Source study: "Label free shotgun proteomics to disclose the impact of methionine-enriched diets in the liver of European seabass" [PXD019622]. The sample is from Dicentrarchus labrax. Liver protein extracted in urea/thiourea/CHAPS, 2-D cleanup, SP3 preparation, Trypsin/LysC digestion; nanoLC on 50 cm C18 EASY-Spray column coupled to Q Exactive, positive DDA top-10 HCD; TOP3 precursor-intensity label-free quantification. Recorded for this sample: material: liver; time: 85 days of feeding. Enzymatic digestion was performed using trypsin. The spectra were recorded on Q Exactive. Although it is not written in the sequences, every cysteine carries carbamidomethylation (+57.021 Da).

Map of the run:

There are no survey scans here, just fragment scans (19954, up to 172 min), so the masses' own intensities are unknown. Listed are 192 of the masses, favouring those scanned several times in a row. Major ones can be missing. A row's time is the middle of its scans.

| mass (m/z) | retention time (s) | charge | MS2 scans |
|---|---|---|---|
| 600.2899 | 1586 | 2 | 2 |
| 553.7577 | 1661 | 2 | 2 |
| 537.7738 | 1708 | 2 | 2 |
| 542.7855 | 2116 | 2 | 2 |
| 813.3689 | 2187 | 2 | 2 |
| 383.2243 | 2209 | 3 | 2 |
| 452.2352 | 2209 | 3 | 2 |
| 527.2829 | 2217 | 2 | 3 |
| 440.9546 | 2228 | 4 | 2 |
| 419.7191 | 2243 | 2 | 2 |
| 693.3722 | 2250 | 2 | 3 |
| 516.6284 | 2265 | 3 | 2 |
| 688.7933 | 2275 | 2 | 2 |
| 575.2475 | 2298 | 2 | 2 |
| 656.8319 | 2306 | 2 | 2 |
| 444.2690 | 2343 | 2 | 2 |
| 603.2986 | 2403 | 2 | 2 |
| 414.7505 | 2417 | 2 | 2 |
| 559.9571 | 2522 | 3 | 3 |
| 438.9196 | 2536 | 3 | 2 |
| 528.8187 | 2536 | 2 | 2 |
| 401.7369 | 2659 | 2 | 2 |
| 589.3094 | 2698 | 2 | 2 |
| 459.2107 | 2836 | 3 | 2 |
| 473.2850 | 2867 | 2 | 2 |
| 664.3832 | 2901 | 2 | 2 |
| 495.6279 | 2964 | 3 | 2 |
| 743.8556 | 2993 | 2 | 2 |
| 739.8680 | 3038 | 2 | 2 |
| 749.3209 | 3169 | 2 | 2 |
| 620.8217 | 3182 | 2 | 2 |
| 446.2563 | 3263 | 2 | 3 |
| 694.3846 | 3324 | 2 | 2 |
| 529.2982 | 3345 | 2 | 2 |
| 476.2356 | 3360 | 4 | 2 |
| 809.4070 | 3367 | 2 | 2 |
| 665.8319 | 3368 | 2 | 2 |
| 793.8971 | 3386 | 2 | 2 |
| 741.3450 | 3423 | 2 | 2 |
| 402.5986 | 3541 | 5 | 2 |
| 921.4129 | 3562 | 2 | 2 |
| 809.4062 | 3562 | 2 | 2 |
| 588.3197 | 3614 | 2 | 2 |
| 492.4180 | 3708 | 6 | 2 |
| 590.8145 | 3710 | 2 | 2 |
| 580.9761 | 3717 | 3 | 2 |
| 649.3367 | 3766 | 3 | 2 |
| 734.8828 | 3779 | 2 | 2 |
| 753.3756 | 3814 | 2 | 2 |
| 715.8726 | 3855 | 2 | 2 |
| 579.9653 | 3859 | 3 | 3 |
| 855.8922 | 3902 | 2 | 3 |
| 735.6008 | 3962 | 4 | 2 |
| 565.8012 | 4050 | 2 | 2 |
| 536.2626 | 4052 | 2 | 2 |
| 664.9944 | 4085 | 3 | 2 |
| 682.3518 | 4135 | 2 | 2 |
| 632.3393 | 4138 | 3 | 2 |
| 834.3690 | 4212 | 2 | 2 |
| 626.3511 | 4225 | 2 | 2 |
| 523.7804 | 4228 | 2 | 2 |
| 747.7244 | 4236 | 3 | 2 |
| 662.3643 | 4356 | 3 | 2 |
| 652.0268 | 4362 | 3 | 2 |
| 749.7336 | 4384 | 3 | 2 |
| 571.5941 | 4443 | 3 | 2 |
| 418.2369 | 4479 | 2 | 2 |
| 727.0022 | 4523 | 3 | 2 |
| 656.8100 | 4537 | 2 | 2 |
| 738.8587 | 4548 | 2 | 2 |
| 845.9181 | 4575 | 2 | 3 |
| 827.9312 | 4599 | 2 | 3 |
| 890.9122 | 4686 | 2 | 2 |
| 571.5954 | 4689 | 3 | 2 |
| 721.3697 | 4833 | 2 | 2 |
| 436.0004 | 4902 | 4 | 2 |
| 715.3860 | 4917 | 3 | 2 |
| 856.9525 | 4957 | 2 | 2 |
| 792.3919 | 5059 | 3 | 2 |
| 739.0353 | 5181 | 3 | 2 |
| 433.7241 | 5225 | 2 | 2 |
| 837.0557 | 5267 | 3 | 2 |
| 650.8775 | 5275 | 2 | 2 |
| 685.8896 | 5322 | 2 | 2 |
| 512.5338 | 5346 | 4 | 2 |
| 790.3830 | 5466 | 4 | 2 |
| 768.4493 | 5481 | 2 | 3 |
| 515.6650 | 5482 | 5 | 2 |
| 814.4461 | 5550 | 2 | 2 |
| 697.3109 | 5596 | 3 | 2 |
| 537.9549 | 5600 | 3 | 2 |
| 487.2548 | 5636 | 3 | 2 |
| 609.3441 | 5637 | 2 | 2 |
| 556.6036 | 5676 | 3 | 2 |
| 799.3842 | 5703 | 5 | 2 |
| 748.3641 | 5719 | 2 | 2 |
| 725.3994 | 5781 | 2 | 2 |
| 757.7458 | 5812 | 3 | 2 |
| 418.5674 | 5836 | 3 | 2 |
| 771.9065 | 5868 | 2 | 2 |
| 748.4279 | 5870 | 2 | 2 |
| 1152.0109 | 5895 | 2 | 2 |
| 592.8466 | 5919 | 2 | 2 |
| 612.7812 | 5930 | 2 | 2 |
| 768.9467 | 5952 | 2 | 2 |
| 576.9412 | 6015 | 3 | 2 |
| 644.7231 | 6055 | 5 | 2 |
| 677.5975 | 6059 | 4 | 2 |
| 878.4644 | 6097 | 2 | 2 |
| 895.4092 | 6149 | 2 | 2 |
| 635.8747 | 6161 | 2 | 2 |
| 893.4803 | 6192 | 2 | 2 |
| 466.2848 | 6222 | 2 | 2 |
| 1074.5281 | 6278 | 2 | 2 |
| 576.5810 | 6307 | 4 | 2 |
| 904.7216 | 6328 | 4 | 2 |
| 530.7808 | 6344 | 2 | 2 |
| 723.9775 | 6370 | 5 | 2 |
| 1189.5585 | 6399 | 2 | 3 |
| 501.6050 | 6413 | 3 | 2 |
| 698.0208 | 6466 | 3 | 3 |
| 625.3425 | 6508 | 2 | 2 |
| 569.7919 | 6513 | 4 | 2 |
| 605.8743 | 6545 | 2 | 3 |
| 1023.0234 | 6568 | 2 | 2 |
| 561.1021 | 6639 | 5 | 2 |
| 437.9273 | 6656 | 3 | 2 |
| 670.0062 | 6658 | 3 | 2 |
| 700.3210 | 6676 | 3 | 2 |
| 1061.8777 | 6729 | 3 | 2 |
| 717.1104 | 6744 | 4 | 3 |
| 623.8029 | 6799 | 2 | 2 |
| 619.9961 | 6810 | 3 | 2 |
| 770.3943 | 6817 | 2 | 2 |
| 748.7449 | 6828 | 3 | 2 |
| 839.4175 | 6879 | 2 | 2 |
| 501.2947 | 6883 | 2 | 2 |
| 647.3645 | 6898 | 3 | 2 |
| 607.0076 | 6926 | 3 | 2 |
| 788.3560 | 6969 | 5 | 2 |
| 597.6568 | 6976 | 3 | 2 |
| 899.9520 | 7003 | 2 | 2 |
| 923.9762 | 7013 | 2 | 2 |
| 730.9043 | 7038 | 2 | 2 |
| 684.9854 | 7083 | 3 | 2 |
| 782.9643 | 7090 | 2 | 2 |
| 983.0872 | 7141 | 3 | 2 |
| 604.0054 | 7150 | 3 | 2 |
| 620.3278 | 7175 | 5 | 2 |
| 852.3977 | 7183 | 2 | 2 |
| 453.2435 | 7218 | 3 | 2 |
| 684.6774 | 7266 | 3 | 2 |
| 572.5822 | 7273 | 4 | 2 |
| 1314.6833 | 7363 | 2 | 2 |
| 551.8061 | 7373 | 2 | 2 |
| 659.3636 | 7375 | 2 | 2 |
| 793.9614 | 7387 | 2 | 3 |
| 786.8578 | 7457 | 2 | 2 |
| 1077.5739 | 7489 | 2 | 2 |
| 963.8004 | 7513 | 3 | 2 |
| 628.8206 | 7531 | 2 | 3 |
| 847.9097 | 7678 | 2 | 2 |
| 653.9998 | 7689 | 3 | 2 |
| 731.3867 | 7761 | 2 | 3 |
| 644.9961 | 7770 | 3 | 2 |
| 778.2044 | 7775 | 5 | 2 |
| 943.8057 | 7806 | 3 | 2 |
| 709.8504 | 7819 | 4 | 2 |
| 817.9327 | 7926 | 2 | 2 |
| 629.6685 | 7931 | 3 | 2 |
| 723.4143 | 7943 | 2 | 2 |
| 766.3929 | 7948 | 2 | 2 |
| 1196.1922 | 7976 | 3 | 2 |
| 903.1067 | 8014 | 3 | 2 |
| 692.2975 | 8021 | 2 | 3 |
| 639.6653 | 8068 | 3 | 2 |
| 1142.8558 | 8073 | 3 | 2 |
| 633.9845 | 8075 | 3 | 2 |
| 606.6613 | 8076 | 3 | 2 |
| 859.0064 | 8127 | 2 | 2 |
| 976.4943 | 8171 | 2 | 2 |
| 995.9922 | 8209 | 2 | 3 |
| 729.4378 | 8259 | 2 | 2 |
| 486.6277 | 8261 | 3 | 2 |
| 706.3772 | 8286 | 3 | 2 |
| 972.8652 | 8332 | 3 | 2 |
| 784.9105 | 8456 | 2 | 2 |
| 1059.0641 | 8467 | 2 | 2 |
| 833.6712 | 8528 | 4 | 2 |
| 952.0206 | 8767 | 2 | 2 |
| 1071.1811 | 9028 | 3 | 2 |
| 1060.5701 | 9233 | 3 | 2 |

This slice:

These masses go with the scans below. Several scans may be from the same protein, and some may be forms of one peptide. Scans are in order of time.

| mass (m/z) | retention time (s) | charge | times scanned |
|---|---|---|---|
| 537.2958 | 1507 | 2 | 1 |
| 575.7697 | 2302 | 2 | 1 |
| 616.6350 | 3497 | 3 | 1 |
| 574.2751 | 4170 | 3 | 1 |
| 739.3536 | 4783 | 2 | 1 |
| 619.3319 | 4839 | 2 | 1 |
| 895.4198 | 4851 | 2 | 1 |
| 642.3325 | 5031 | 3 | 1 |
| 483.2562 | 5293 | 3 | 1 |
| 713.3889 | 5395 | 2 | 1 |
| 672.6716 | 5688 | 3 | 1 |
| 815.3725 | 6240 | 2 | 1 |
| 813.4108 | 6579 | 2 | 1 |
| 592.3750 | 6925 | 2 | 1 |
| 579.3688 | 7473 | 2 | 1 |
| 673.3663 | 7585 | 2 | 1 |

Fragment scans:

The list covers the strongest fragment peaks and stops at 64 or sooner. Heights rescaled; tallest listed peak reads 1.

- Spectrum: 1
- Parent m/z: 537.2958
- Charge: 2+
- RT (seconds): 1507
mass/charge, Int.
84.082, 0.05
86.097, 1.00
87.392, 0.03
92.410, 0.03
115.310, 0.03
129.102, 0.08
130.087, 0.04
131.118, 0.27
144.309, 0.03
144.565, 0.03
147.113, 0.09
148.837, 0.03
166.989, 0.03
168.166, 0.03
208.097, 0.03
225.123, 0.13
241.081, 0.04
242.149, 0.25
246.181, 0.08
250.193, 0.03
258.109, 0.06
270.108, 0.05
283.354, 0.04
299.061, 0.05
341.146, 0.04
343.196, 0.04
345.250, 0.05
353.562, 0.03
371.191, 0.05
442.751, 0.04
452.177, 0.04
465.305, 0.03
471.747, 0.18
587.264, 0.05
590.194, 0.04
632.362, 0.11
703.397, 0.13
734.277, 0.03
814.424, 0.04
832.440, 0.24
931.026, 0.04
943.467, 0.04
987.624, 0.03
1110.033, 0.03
Peptide call: QLEAALSDVK (0.90); or LQEAALSDVK (0.05)
The peaks leave doubt about the order of one residue pair.
Ion assignments for the first candidate: 84.082 is imm K-NH3; 86.097 is imm L/I; 129.102 is y1-H2O; 130.087 is y1-NH3; 147.113 is y1; 225.123 is b2-NH3; 242.149 is b2; 246.181 is y2; 343.196 is a3; 371.191 is b3; 632.362 is y6; 703.397 is y7; 814.424 is y8-H2O; 832.440 is y8

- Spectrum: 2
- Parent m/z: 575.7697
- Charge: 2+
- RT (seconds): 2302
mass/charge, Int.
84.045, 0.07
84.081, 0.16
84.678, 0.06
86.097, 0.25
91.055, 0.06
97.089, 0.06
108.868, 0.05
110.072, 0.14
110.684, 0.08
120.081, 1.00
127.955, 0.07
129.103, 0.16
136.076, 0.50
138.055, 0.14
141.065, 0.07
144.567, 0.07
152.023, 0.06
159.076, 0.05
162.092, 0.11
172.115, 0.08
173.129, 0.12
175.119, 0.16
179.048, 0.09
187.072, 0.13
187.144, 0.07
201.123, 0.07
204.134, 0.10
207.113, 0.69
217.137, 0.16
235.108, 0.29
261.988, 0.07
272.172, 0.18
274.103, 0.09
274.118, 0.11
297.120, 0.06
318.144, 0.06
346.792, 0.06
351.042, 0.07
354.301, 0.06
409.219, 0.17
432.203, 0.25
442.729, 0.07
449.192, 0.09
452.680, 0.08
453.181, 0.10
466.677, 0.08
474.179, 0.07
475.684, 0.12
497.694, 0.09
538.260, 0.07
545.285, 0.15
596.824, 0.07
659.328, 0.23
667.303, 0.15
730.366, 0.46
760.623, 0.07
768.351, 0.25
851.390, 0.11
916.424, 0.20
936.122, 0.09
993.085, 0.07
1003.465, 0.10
Peptide call: FSGEANLCPR (0.99)
Ion assignments: 84.045 is imm E-H2O; 86.097 is imm L/I; 120.081 is imm F; 159.076 is internal GE-CO; 175.119 is y1; 187.072 is internal GE; 207.113 is a2; 235.108 is b2; 272.172 is y2; 274.103 is internal SGE; 274.118 is b3-H2O; 432.203 is y3; 545.285 is y4; 659.328 is y5; 730.366 is y6; 916.424 is y8; 1003.465 is y9

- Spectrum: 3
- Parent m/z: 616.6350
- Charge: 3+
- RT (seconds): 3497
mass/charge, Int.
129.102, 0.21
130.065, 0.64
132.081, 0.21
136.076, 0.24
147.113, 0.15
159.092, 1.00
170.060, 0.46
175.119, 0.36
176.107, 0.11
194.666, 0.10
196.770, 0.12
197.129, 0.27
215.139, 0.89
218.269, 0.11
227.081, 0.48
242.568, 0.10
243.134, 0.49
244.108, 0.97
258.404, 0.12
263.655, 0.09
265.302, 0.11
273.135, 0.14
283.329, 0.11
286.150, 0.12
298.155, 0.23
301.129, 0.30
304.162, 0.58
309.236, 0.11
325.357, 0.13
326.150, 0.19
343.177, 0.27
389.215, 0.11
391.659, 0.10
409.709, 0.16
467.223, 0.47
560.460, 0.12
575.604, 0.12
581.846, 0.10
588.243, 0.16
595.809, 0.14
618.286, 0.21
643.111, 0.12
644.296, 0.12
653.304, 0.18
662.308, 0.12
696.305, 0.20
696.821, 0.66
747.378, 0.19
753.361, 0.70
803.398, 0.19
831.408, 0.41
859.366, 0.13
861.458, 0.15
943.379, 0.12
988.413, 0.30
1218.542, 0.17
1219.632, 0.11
Peptide call: WGVISASVDDRTQEER (0.99)
Ion assignments: 159.092 is imm W; 175.119 is y1; 244.108 is b2; 286.150 is y2-H2O; 304.162 is y2; 343.177 is b3; 409.709 is y6(2+); 467.223 is y7(2+); 644.296 is y5-H2O; 653.304 is y11(2+); 662.308 is y5; 696.821 is y12(2+); 753.361 is y13(2+); 831.408 is y15(2+)

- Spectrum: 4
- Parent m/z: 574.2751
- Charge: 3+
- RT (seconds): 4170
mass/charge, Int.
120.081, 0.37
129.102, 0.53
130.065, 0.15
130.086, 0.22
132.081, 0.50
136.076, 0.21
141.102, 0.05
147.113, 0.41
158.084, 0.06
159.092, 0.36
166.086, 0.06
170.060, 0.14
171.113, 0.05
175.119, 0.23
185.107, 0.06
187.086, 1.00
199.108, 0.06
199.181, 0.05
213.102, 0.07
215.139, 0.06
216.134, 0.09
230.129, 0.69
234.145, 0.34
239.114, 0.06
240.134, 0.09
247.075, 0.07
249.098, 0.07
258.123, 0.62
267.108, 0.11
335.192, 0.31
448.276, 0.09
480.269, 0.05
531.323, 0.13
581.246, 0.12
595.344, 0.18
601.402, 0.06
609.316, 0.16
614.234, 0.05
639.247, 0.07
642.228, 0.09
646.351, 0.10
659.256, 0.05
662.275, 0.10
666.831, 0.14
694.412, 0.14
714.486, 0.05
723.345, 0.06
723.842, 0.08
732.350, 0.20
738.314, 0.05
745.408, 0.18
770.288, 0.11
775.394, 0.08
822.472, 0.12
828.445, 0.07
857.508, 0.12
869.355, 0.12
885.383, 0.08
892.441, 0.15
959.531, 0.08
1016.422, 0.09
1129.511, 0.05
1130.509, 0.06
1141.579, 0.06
Peptide call: AWMDGSNHQVFLTSK (0.99)
Ion assignments: 120.081 is imm F; 129.102 is y1-H2O; 130.086 is y1-NH3; 147.113 is y1; 215.139 is internal LT; 216.134 is y2-H2O; 230.129 is a2; 234.145 is y2; 247.075 is internal MD; 258.123 is b2; 335.192 is y3; 448.276 is y4; 480.269 is y8(2+); 595.344 is y5; 609.316 is y11(2+); 666.831 is y12(2+); 694.412 is y6; 723.345 is y13-H2O(2+); 723.842 is y13-NH3(2+); 732.350 is y13(2+); 822.472 is y7; 959.531 is y8

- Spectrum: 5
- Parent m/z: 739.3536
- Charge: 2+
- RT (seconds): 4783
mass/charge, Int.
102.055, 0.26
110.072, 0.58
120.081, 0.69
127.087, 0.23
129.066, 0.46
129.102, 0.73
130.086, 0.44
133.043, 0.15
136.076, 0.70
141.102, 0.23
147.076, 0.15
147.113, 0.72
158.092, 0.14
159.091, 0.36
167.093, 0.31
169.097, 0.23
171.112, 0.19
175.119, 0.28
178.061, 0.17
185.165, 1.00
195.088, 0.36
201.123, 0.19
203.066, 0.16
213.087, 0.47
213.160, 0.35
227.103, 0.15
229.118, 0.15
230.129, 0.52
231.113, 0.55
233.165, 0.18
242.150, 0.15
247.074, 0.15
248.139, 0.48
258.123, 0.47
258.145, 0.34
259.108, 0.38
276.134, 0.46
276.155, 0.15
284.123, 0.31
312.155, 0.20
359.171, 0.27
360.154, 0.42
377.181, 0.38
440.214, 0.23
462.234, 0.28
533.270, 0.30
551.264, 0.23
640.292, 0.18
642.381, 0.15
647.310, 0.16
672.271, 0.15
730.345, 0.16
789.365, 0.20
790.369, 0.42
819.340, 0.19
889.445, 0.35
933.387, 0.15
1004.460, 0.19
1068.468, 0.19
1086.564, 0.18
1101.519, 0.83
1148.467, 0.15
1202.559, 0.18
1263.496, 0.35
Peptide call: QFTPDVQEAWQ(deam)K (0.99)
Ion assignments: 102.055 is imm E; 120.081 is imm F; 129.102 is y1-H2O; 130.086 is y1-NH3; 147.113 is y1; 159.091 is imm W; 248.139 is a2; 258.123 is b2-H2O; 258.145 is y2-H2O; 259.108 is b2-NH3; 276.134 is b2; 276.155 is y2; 312.155 is internal PDV; 359.171 is b3-H2O; 360.154 is b3-NH3; 377.181 is b3; 440.214 is internal PDVQ; 462.234 is y3; 533.270 is y4; 551.264 is y9(2+); 640.292 is internal PDVQEA; 730.345 is p-H2O(2+); 790.369 is y6; 889.445 is y7; 1004.460 is y8; 1101.519 is y9

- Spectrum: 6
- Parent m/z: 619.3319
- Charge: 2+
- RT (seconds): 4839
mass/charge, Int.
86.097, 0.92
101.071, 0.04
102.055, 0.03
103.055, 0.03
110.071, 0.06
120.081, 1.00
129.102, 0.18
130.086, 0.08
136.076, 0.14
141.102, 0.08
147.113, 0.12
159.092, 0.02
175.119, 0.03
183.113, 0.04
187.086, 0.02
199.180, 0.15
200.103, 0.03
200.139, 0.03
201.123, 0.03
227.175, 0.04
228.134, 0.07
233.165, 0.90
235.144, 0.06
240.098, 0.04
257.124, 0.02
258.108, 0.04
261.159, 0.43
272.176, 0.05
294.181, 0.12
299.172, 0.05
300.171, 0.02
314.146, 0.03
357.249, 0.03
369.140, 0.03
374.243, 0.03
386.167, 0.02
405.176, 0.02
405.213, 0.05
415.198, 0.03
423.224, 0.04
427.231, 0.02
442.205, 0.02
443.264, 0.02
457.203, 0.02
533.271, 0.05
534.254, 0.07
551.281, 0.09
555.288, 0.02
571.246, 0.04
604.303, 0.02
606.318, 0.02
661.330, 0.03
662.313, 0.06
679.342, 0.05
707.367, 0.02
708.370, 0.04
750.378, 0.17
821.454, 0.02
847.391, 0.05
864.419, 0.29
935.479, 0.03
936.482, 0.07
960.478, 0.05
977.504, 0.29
Peptide call: FLLNAQQEFK (0.99)
Ion assignments: 86.097 is imm L/I; 101.071 is imm Q; 102.055 is imm E; 120.081 is imm F; 129.102 is y1-H2O; 130.086 is y1-NH3; 147.113 is y1; 199.180 is internal LL-CO; 200.103 is internal AQ; 200.139 is internal LN-CO; 227.175 is internal LL; 228.134 is internal LN; 233.165 is a2; 240.098 is internal QE-H2O; 257.124 is internal QQ; 258.108 is internal QE; 261.159 is b2; 294.181 is y2; 299.172 is internal LNA; 314.146 is internal NAQ; 374.243 is b3; 386.167 is internal QQE; 405.176 is internal QEF; 405.213 is y3-H2O; 423.224 is y3; 427.231 is internal LNAQ; 442.205 is internal NAQQ; 457.203 is internal AQQE; 533.271 is y4-H2O; 534.254 is y4-NH3; 551.281 is y4; 661.330 is y5-H2O; 662.313 is y5-NH3; 679.342 is y5; 750.378 is y6; 847.391 is y7-NH3; 864.419 is y7; 960.478 is y8-NH3; 977.504 is y8

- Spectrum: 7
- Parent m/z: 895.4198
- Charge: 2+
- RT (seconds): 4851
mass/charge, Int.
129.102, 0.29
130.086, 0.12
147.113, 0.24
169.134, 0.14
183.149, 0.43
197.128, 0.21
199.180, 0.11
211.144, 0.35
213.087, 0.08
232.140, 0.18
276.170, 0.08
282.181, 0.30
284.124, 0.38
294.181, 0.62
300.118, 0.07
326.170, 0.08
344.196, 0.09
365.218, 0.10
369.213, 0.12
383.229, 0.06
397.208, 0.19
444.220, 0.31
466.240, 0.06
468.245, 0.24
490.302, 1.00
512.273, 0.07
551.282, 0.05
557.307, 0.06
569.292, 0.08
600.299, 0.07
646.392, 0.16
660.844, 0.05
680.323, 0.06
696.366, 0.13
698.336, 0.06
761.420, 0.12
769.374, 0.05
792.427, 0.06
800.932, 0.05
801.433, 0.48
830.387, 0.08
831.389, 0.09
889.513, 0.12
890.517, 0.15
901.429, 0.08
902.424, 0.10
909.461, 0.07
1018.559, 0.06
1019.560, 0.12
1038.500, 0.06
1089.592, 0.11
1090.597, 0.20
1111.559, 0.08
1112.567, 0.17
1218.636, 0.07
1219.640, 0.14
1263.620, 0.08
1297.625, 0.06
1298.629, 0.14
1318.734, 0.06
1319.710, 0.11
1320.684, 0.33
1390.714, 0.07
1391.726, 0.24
Peptide call: VNNGGCSSLCLAIPDGR (0.90)
Ion assignments: 232.140 is y2; 444.220 is y4; 551.282 is y10(2+); 557.307 is y5
Further peaks fit a co-eluting peptide: ADPLATEAEKDGVPVFK, charge 2, m/z 893.96; its peaks: 147.113 is y1; 284.124 is b3; 294.181 is y2; 397.208 is b4; 468.245 is b5; 490.302 is y4; 569.292 is b6; 646.392 is y6; 698.336 is b7; 761.420 is y7; 769.374 is b8; 889.513 is y8; 1018.559 is y9; 1089.592 is y10; 1218.636 is y11; 1297.625 is b13; 1390.714 is y13

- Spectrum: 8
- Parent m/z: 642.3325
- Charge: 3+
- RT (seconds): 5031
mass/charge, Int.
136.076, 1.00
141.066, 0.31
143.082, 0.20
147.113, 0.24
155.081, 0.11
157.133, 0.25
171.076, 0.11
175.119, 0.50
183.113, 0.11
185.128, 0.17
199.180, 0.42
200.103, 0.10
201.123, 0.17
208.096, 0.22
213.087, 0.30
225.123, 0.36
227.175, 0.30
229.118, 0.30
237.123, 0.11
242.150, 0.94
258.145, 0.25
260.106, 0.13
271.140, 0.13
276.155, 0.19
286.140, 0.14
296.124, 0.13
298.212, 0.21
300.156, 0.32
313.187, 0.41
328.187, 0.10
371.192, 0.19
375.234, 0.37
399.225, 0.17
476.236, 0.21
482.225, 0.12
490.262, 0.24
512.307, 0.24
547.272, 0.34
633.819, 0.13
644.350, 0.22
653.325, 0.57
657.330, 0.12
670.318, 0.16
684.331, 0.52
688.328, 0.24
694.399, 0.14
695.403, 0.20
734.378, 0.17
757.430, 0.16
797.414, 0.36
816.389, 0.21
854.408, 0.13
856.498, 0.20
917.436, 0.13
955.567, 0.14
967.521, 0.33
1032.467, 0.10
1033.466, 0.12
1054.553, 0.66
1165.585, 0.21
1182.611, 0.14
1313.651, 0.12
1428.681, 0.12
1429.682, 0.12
Peptide call: LQAALDMQSGIIHAAEEK (0.99)
Ion assignments: 147.113 is y1; 225.123 is b2-NH3; 242.150 is b2; 258.145 is y2-H2O; 271.140 is internal QAA; 276.155 is y2; 300.156 is internal ALD; 313.187 is b3; 371.192 is internal AALD; 476.236 is y4; 547.272 is y5; 657.330 is y12(2+); 684.331 is y6; 797.414 is y7; 854.408 is b8-NH3; 967.521 is y9; 1054.553 is y10; 1165.585 is y11-NH3; 1182.611 is y11; 1313.651 is y12; 1428.681 is y13; 1429.682 is y13+i

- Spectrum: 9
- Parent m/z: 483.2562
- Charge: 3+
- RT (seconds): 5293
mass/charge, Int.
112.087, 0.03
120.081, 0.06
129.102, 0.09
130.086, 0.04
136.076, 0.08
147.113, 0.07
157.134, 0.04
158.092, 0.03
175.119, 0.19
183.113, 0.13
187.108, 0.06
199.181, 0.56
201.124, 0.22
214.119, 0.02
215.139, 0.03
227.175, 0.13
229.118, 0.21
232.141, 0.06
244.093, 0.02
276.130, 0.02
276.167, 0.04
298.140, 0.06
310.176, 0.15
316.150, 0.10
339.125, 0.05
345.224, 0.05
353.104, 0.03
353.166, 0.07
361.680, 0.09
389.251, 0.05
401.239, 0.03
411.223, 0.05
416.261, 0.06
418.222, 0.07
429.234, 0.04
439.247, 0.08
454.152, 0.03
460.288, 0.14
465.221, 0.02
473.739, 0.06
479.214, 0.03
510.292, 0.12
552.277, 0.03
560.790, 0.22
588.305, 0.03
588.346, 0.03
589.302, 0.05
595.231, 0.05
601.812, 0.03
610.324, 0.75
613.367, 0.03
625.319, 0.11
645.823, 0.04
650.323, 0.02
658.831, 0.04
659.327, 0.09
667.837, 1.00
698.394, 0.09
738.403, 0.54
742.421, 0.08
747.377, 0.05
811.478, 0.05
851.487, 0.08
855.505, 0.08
Peptide call: IDVNEIGPQALTR with a sodium ion in place of a proton (+21.982 Da) (unlocalised) (0.90)
Ion assignments: 112.087 is imm R-NH3; 158.092 is y1-NH3; 175.119 is y1; 201.124 is a2; 214.119 is internal VN; 215.139 is internal LT; 229.118 is b2; 276.167 is y2; 310.176 is b3-H2O; 389.251 is y3; 460.288 is y4; 552.277 is y10-NH3(2+); 560.790 is y10(2+); 588.346 is y5; 601.812 is y11-NH3(2+); 610.324 is y11(2+); 658.831 is y12-H2O(2+); 659.327 is y12-NH3(2+); 667.837 is y12(2+); 742.421 is y7; 855.505 is y8

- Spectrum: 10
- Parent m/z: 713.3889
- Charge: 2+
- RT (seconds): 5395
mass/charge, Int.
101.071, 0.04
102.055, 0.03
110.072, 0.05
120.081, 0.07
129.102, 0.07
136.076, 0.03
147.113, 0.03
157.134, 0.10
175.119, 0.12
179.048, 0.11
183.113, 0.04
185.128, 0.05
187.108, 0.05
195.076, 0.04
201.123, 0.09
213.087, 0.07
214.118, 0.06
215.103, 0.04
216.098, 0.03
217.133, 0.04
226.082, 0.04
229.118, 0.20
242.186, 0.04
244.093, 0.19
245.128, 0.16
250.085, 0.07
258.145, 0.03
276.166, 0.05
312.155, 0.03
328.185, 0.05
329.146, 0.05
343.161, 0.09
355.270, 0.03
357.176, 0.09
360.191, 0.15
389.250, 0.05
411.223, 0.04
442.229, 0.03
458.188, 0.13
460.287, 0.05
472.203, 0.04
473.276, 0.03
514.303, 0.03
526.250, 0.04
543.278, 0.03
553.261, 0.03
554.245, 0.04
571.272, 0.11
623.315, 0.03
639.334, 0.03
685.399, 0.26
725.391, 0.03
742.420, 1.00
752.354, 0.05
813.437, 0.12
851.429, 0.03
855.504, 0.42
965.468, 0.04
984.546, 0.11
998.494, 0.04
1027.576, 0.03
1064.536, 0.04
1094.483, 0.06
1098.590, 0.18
Against scan 9, this peptide measures about 21.98 Da lighter. Recurring here: that scan's b2, y1, y2, y3, y4, y7 and y8.
Peptide call: IDVNEIGPQALTR (0.99)
Ion assignments: 101.071 is imm Q; 102.055 is imm E; 157.134 is internal AL-CO; 175.119 is y1; 185.128 is internal AL; 187.108 is internal DV-CO; 201.123 is a2; 214.118 is internal VN; 215.103 is internal DV; 216.098 is internal NE-CO; 226.082 is internal NE-H2O; 229.118 is b2; 244.093 is internal NE; 276.166 is y2; 328.185 is b3; 329.146 is internal DVN; 343.161 is internal VNE; 357.176 is internal NEI; 389.250 is y3; 442.229 is b4; 458.188 is internal DVNE; 460.287 is y4; 543.278 is a5; 553.261 is b5-H2O; 554.245 is b5-NH3; 571.272 is b5; 685.399 is y6; 725.391 is y7-NH3; 742.420 is y7; 855.504 is y8; 984.546 is y9; 1098.590 is y10

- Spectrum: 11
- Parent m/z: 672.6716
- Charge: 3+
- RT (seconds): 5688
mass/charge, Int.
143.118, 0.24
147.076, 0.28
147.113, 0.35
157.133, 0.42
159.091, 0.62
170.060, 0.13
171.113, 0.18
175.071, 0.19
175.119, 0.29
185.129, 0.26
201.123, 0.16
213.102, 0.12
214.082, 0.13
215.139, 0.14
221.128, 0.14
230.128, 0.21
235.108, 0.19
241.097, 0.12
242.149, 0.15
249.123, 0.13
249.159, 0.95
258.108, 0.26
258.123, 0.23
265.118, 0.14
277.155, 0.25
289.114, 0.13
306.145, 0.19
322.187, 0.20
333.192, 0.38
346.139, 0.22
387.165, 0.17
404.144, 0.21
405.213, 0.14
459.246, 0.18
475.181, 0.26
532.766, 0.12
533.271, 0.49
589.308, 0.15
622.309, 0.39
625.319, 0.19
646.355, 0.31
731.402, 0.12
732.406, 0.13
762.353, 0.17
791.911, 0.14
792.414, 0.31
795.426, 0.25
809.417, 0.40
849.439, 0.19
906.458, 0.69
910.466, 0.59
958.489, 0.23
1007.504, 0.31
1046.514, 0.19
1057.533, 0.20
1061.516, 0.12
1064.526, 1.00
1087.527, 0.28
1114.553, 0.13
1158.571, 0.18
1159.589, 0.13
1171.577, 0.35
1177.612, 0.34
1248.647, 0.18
Peptide call: YLQEYAALGTGGGIYHFR (0.99)
Ion assignments: 175.119 is y1; 230.128 is y3(2+); 242.149 is internal ALG; 249.159 is a2; 277.155 is b2; 306.145 is internal YAA; 322.187 is y2; 405.213 is b3; 459.246 is y3; 532.766 is y10(2+); 589.308 is y11(2+); 622.309 is y4; 792.414 is y6; 849.439 is y7; 906.458 is y8; 1007.504 is y9; 1046.514 is y10-H2O; 1064.526 is y10; 1159.589 is y11-H2O; 1177.612 is y11; 1248.647 is y12
Further peaks fit a co-eluting peptide: WAEYGLTFTEK, charge 2, m/z 672.83; its peaks: 147.113 is y1; 258.123 is b2; 387.165 is b3; 625.319 is y5; 795.426 is y7; 958.489 is y8; 1087.527 is y9; 1158.571 is y10

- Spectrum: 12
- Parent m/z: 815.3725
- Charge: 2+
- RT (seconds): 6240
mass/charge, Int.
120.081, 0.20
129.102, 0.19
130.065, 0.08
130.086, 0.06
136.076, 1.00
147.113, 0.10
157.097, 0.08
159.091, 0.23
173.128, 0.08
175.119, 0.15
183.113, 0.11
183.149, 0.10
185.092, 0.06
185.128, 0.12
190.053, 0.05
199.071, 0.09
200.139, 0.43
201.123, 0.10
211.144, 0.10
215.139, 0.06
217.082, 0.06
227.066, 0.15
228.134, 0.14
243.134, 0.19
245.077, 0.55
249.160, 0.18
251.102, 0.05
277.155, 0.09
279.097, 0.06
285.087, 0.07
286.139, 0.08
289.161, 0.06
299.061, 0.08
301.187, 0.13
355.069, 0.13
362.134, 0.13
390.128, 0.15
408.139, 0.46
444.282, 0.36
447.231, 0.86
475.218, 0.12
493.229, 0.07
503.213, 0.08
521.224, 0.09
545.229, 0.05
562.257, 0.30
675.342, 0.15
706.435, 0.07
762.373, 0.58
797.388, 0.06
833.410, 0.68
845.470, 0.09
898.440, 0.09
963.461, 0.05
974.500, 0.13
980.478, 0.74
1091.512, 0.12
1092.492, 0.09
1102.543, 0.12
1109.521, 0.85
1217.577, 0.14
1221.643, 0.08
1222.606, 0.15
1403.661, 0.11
Peptide call: EDYIEFASLDGTNR (0.99)
Ion assignments: 120.081 is imm F; 136.076 is imm Y; 173.128 is internal SL-CO; 175.119 is y1; 183.113 is internal SL-H2O; 201.123 is internal SL; 215.139 is internal IE-CO; 217.082 is a2; 227.066 is b2-H2O; 243.134 is internal IE; 245.077 is b2; 249.160 is internal YI-CO; 251.102 is internal DY-CO; 277.155 is internal YI; 279.097 is internal DY; 286.139 is internal LDG; 289.161 is y2; 390.128 is b3-H2O; 408.139 is b3; 447.231 is y4; 493.229 is a4; 503.213 is b4-H2O; 521.224 is b4; 545.229 is y5-NH3; 562.257 is y5; 675.342 is y6; 762.373 is y7; 833.410 is y8; 980.478 is y9; 1091.512 is y10-H2O; 1092.492 is y10-NH3; 1109.521 is y10; 1222.606 is y11

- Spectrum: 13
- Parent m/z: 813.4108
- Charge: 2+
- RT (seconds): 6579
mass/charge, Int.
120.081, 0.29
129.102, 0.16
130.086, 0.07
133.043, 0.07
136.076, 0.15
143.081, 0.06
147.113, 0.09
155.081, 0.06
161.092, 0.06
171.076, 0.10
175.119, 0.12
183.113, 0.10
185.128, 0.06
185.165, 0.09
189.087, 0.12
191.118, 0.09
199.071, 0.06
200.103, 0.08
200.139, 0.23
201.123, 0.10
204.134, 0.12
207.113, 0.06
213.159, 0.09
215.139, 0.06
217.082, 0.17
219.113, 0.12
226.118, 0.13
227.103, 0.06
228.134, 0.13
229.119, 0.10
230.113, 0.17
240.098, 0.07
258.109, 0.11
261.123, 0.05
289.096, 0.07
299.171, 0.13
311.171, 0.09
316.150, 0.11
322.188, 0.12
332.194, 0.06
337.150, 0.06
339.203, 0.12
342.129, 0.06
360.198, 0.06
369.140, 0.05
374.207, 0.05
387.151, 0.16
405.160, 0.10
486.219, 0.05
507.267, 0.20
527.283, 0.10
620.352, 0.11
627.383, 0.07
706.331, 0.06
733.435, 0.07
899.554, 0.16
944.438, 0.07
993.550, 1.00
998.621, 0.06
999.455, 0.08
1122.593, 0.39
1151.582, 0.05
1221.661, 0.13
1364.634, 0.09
Peptide call: STSEVEPYLIFANR (0.99)
Ion assignments: 120.081 is imm F; 136.076 is imm Y; 161.092 is a2; 171.076 is b2-H2O; 175.119 is y1; 189.087 is b2; 191.118 is internal FA-CO; 199.071 is internal SE-H2O; 201.123 is internal EV-CO; 217.082 is internal SE; 219.113 is internal FA; 227.103 is internal EP; 229.119 is internal EV; 258.109 is b3-H2O; 261.123 is internal PY; 316.150 is internal SEV; 332.194 is internal IFA; 360.198 is y3; 374.207 is internal PYL; 387.151 is b4-H2O; 405.160 is b4; 486.219 is b5-H2O; 507.267 is y4; 620.352 is y5; 733.435 is y6; 993.550 is y8; 1122.593 is y9; 1221.661 is y10
Further peaks fit a co-eluting peptide: QAVVEVVPSASALIIK, charge 2, m/z 812.49; its peaks: 147.113 is y1; 200.103 is b2; 299.171 is b3; 527.283 is b5; 899.554 is y9; 998.621 is y10

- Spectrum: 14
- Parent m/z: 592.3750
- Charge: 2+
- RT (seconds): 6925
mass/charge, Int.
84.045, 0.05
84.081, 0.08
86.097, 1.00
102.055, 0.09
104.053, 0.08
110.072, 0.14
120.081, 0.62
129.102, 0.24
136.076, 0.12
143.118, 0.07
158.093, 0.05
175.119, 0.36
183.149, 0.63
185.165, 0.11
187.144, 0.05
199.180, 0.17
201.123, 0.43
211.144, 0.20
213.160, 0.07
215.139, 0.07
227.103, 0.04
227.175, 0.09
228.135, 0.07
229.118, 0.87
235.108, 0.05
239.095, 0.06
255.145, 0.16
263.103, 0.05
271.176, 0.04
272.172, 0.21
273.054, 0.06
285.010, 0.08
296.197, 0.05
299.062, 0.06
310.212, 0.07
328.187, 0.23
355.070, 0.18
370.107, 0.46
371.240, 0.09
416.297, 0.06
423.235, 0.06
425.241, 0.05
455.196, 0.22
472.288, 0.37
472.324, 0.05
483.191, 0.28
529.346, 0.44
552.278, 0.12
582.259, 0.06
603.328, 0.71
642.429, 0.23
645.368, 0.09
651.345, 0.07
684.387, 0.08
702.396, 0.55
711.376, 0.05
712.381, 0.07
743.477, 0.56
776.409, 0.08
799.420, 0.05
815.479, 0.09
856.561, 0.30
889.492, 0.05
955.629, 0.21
Peptide call: VEVLTLGAIIR (0.99)
Ion assignments: 84.045 is imm E-H2O; 86.097 is imm L/I; 102.055 is imm E; 158.093 is y1-NH3; 175.119 is y1; 201.123 is a2; 229.118 is b2; 271.176 is y2-NH3; 328.187 is b3; 472.324 is y4; 529.346 is y5; 642.429 is y6; 743.477 is y7; 856.561 is y8; 955.629 is y9
Further peaks fit a co-eluting peptide: GRELPSAFDFVEFTR, charge 3, m/z 590.97; its peaks: 423.235 is y3; 552.278 is y4; 651.345 is y5; 711.376 is b7

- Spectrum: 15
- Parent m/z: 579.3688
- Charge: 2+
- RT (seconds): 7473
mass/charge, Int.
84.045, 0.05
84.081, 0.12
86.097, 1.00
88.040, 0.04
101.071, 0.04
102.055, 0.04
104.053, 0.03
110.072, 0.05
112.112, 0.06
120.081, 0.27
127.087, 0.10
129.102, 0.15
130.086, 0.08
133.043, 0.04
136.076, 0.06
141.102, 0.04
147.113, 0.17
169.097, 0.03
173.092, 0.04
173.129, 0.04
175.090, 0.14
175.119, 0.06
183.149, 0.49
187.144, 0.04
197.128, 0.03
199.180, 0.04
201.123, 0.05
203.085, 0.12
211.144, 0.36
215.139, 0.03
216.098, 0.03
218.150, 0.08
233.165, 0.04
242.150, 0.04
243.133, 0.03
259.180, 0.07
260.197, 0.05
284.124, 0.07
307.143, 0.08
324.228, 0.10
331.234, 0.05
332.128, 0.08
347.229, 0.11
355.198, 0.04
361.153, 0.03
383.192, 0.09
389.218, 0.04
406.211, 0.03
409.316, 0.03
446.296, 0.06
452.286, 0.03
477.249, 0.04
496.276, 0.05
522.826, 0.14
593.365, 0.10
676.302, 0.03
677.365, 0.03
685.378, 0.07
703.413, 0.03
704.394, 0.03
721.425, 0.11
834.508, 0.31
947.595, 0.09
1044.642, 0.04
Peptide call: LPILQFVSIK (0.99)
Ion assignments: 84.045 is imm Q-NH3; 84.081 is imm K-NH3; 86.097 is imm L/I; 101.071 is imm Q; 120.081 is imm F; 129.102 is y1-H2O; 130.086 is y1-NH3; 147.113 is y1; 173.129 is internal SI-CO; 183.149 is a2; 201.123 is internal SI; 211.144 is b2; 242.150 is internal LQ; 260.197 is y2; 324.228 is b3; 347.229 is y3; 389.218 is internal LQF; 446.296 is y4; 452.286 is internal PILQ; 522.826 is y9(2+); 593.365 is y5; 703.413 is y6-H2O; 704.394 is y6-NH3; 721.425 is y6; 834.508 is y7; 947.595 is y8; 1044.642 is y9

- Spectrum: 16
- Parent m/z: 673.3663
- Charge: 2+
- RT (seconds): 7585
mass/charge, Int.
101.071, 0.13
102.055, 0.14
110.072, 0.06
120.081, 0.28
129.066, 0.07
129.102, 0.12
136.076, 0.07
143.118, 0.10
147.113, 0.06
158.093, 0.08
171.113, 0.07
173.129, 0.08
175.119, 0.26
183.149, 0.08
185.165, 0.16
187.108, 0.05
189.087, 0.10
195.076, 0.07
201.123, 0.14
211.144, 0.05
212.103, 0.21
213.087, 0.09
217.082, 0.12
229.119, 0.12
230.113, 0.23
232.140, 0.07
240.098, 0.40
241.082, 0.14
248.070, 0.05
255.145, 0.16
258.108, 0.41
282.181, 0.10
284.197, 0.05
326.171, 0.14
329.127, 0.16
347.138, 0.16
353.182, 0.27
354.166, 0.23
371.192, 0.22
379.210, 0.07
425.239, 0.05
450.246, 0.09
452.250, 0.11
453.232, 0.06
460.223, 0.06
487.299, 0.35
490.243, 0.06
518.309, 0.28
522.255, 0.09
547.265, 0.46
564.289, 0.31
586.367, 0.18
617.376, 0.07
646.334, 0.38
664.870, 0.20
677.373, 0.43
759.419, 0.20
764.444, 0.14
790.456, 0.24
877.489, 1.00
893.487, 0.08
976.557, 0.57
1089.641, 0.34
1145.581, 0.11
Peptide call: unidentified
Seems to contain ions of: CSVLPLSQNQEFVPFVR, charge 3, m/z 674.01; its peaks: 175.119 is y1; 248.070 is b2; 347.138 is b3; 460.223 is b4; 518.309 is y4; 617.376 is y5; 764.444 is y6; 893.487 is y7

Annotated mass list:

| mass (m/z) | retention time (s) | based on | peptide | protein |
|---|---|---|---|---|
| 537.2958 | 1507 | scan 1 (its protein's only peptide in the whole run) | QLEAALSDVK | Outer dense fiber protein 2-like (A0A8C4HIR1) (rests on one peptide) |
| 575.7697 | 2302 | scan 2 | FSGEANLCPR | Cysteine-rich protein 2 (A0A8C4F349) |
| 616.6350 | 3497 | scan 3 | WGVISASVDDRTQEER | gclc |
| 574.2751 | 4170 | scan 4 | AWMDGSNHQVFLTSK | Low density lipoprotein receptor-related protein 1Ab (A0A8C4EJQ8) |
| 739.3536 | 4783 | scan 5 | QFTPDVQEAWQ(deam)K | Hemoglobin-beta (G5CUP5) (or a close relative) |
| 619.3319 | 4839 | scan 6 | FLLNAQQEFK | gmppaa |
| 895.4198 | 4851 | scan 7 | VNNGGCSSLCLAIPDGR | Low density lipoprotein receptor-related protein 1Ab (A0A8C4EJQ8) |
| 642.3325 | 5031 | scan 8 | LQAALDMQSGIIHAAEEK | PSMD11 |
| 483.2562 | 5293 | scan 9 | IDVNEIGPQALTR + a sodium ion in place of a proton (+21.982 Da) (site open) | Hemoglobin-beta (G5CUP5) (or a close relative) |
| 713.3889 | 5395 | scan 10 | IDVNEIGPQALTR | Hemoglobin-beta (G5CUP5) (or a close relative) |
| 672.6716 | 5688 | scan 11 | YLQEYAALGTGGGIYHFR | gmppaa |
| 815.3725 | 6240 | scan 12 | EDYIEFASLDGTNR | Low density lipoprotein receptor-related protein 1Ab (A0A8C4EJQ8) |
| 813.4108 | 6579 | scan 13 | STSEVEPYLIFANR | Low density lipoprotein receptor-related protein 1Ab (A0A8C4EJQ8) |
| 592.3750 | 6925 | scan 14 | VEVLTLGAIIR | galm |
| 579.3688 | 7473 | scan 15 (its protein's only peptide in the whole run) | LPILQFVSIK | nudt9 (rests on one peptide) |
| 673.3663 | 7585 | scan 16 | not assigned | - |

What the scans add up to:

- Scans 4, 7, 12 and 13: 4 peptides of Low density lipoprotein receptor-related protein 1Ab (LOC127376798, A0A8C4EJQ8). These scans cover residues 689-703, 811-827, 3022-3035 and 3210-3223 of its 4566 residues.
- Scans 5, 9 and 10: 2 peptides of Hemoglobin-beta (G5CUP5). These scans cover residues 19-31 and 122-133 of its 139 residues.
- Scans 6 and 11: 2 peptides of GDP-mannose pyrophosphorylase Aa (gmppaa, A0A8C4I1U1). These scans cover residues 90-99 and 104-121 of its 449 residues.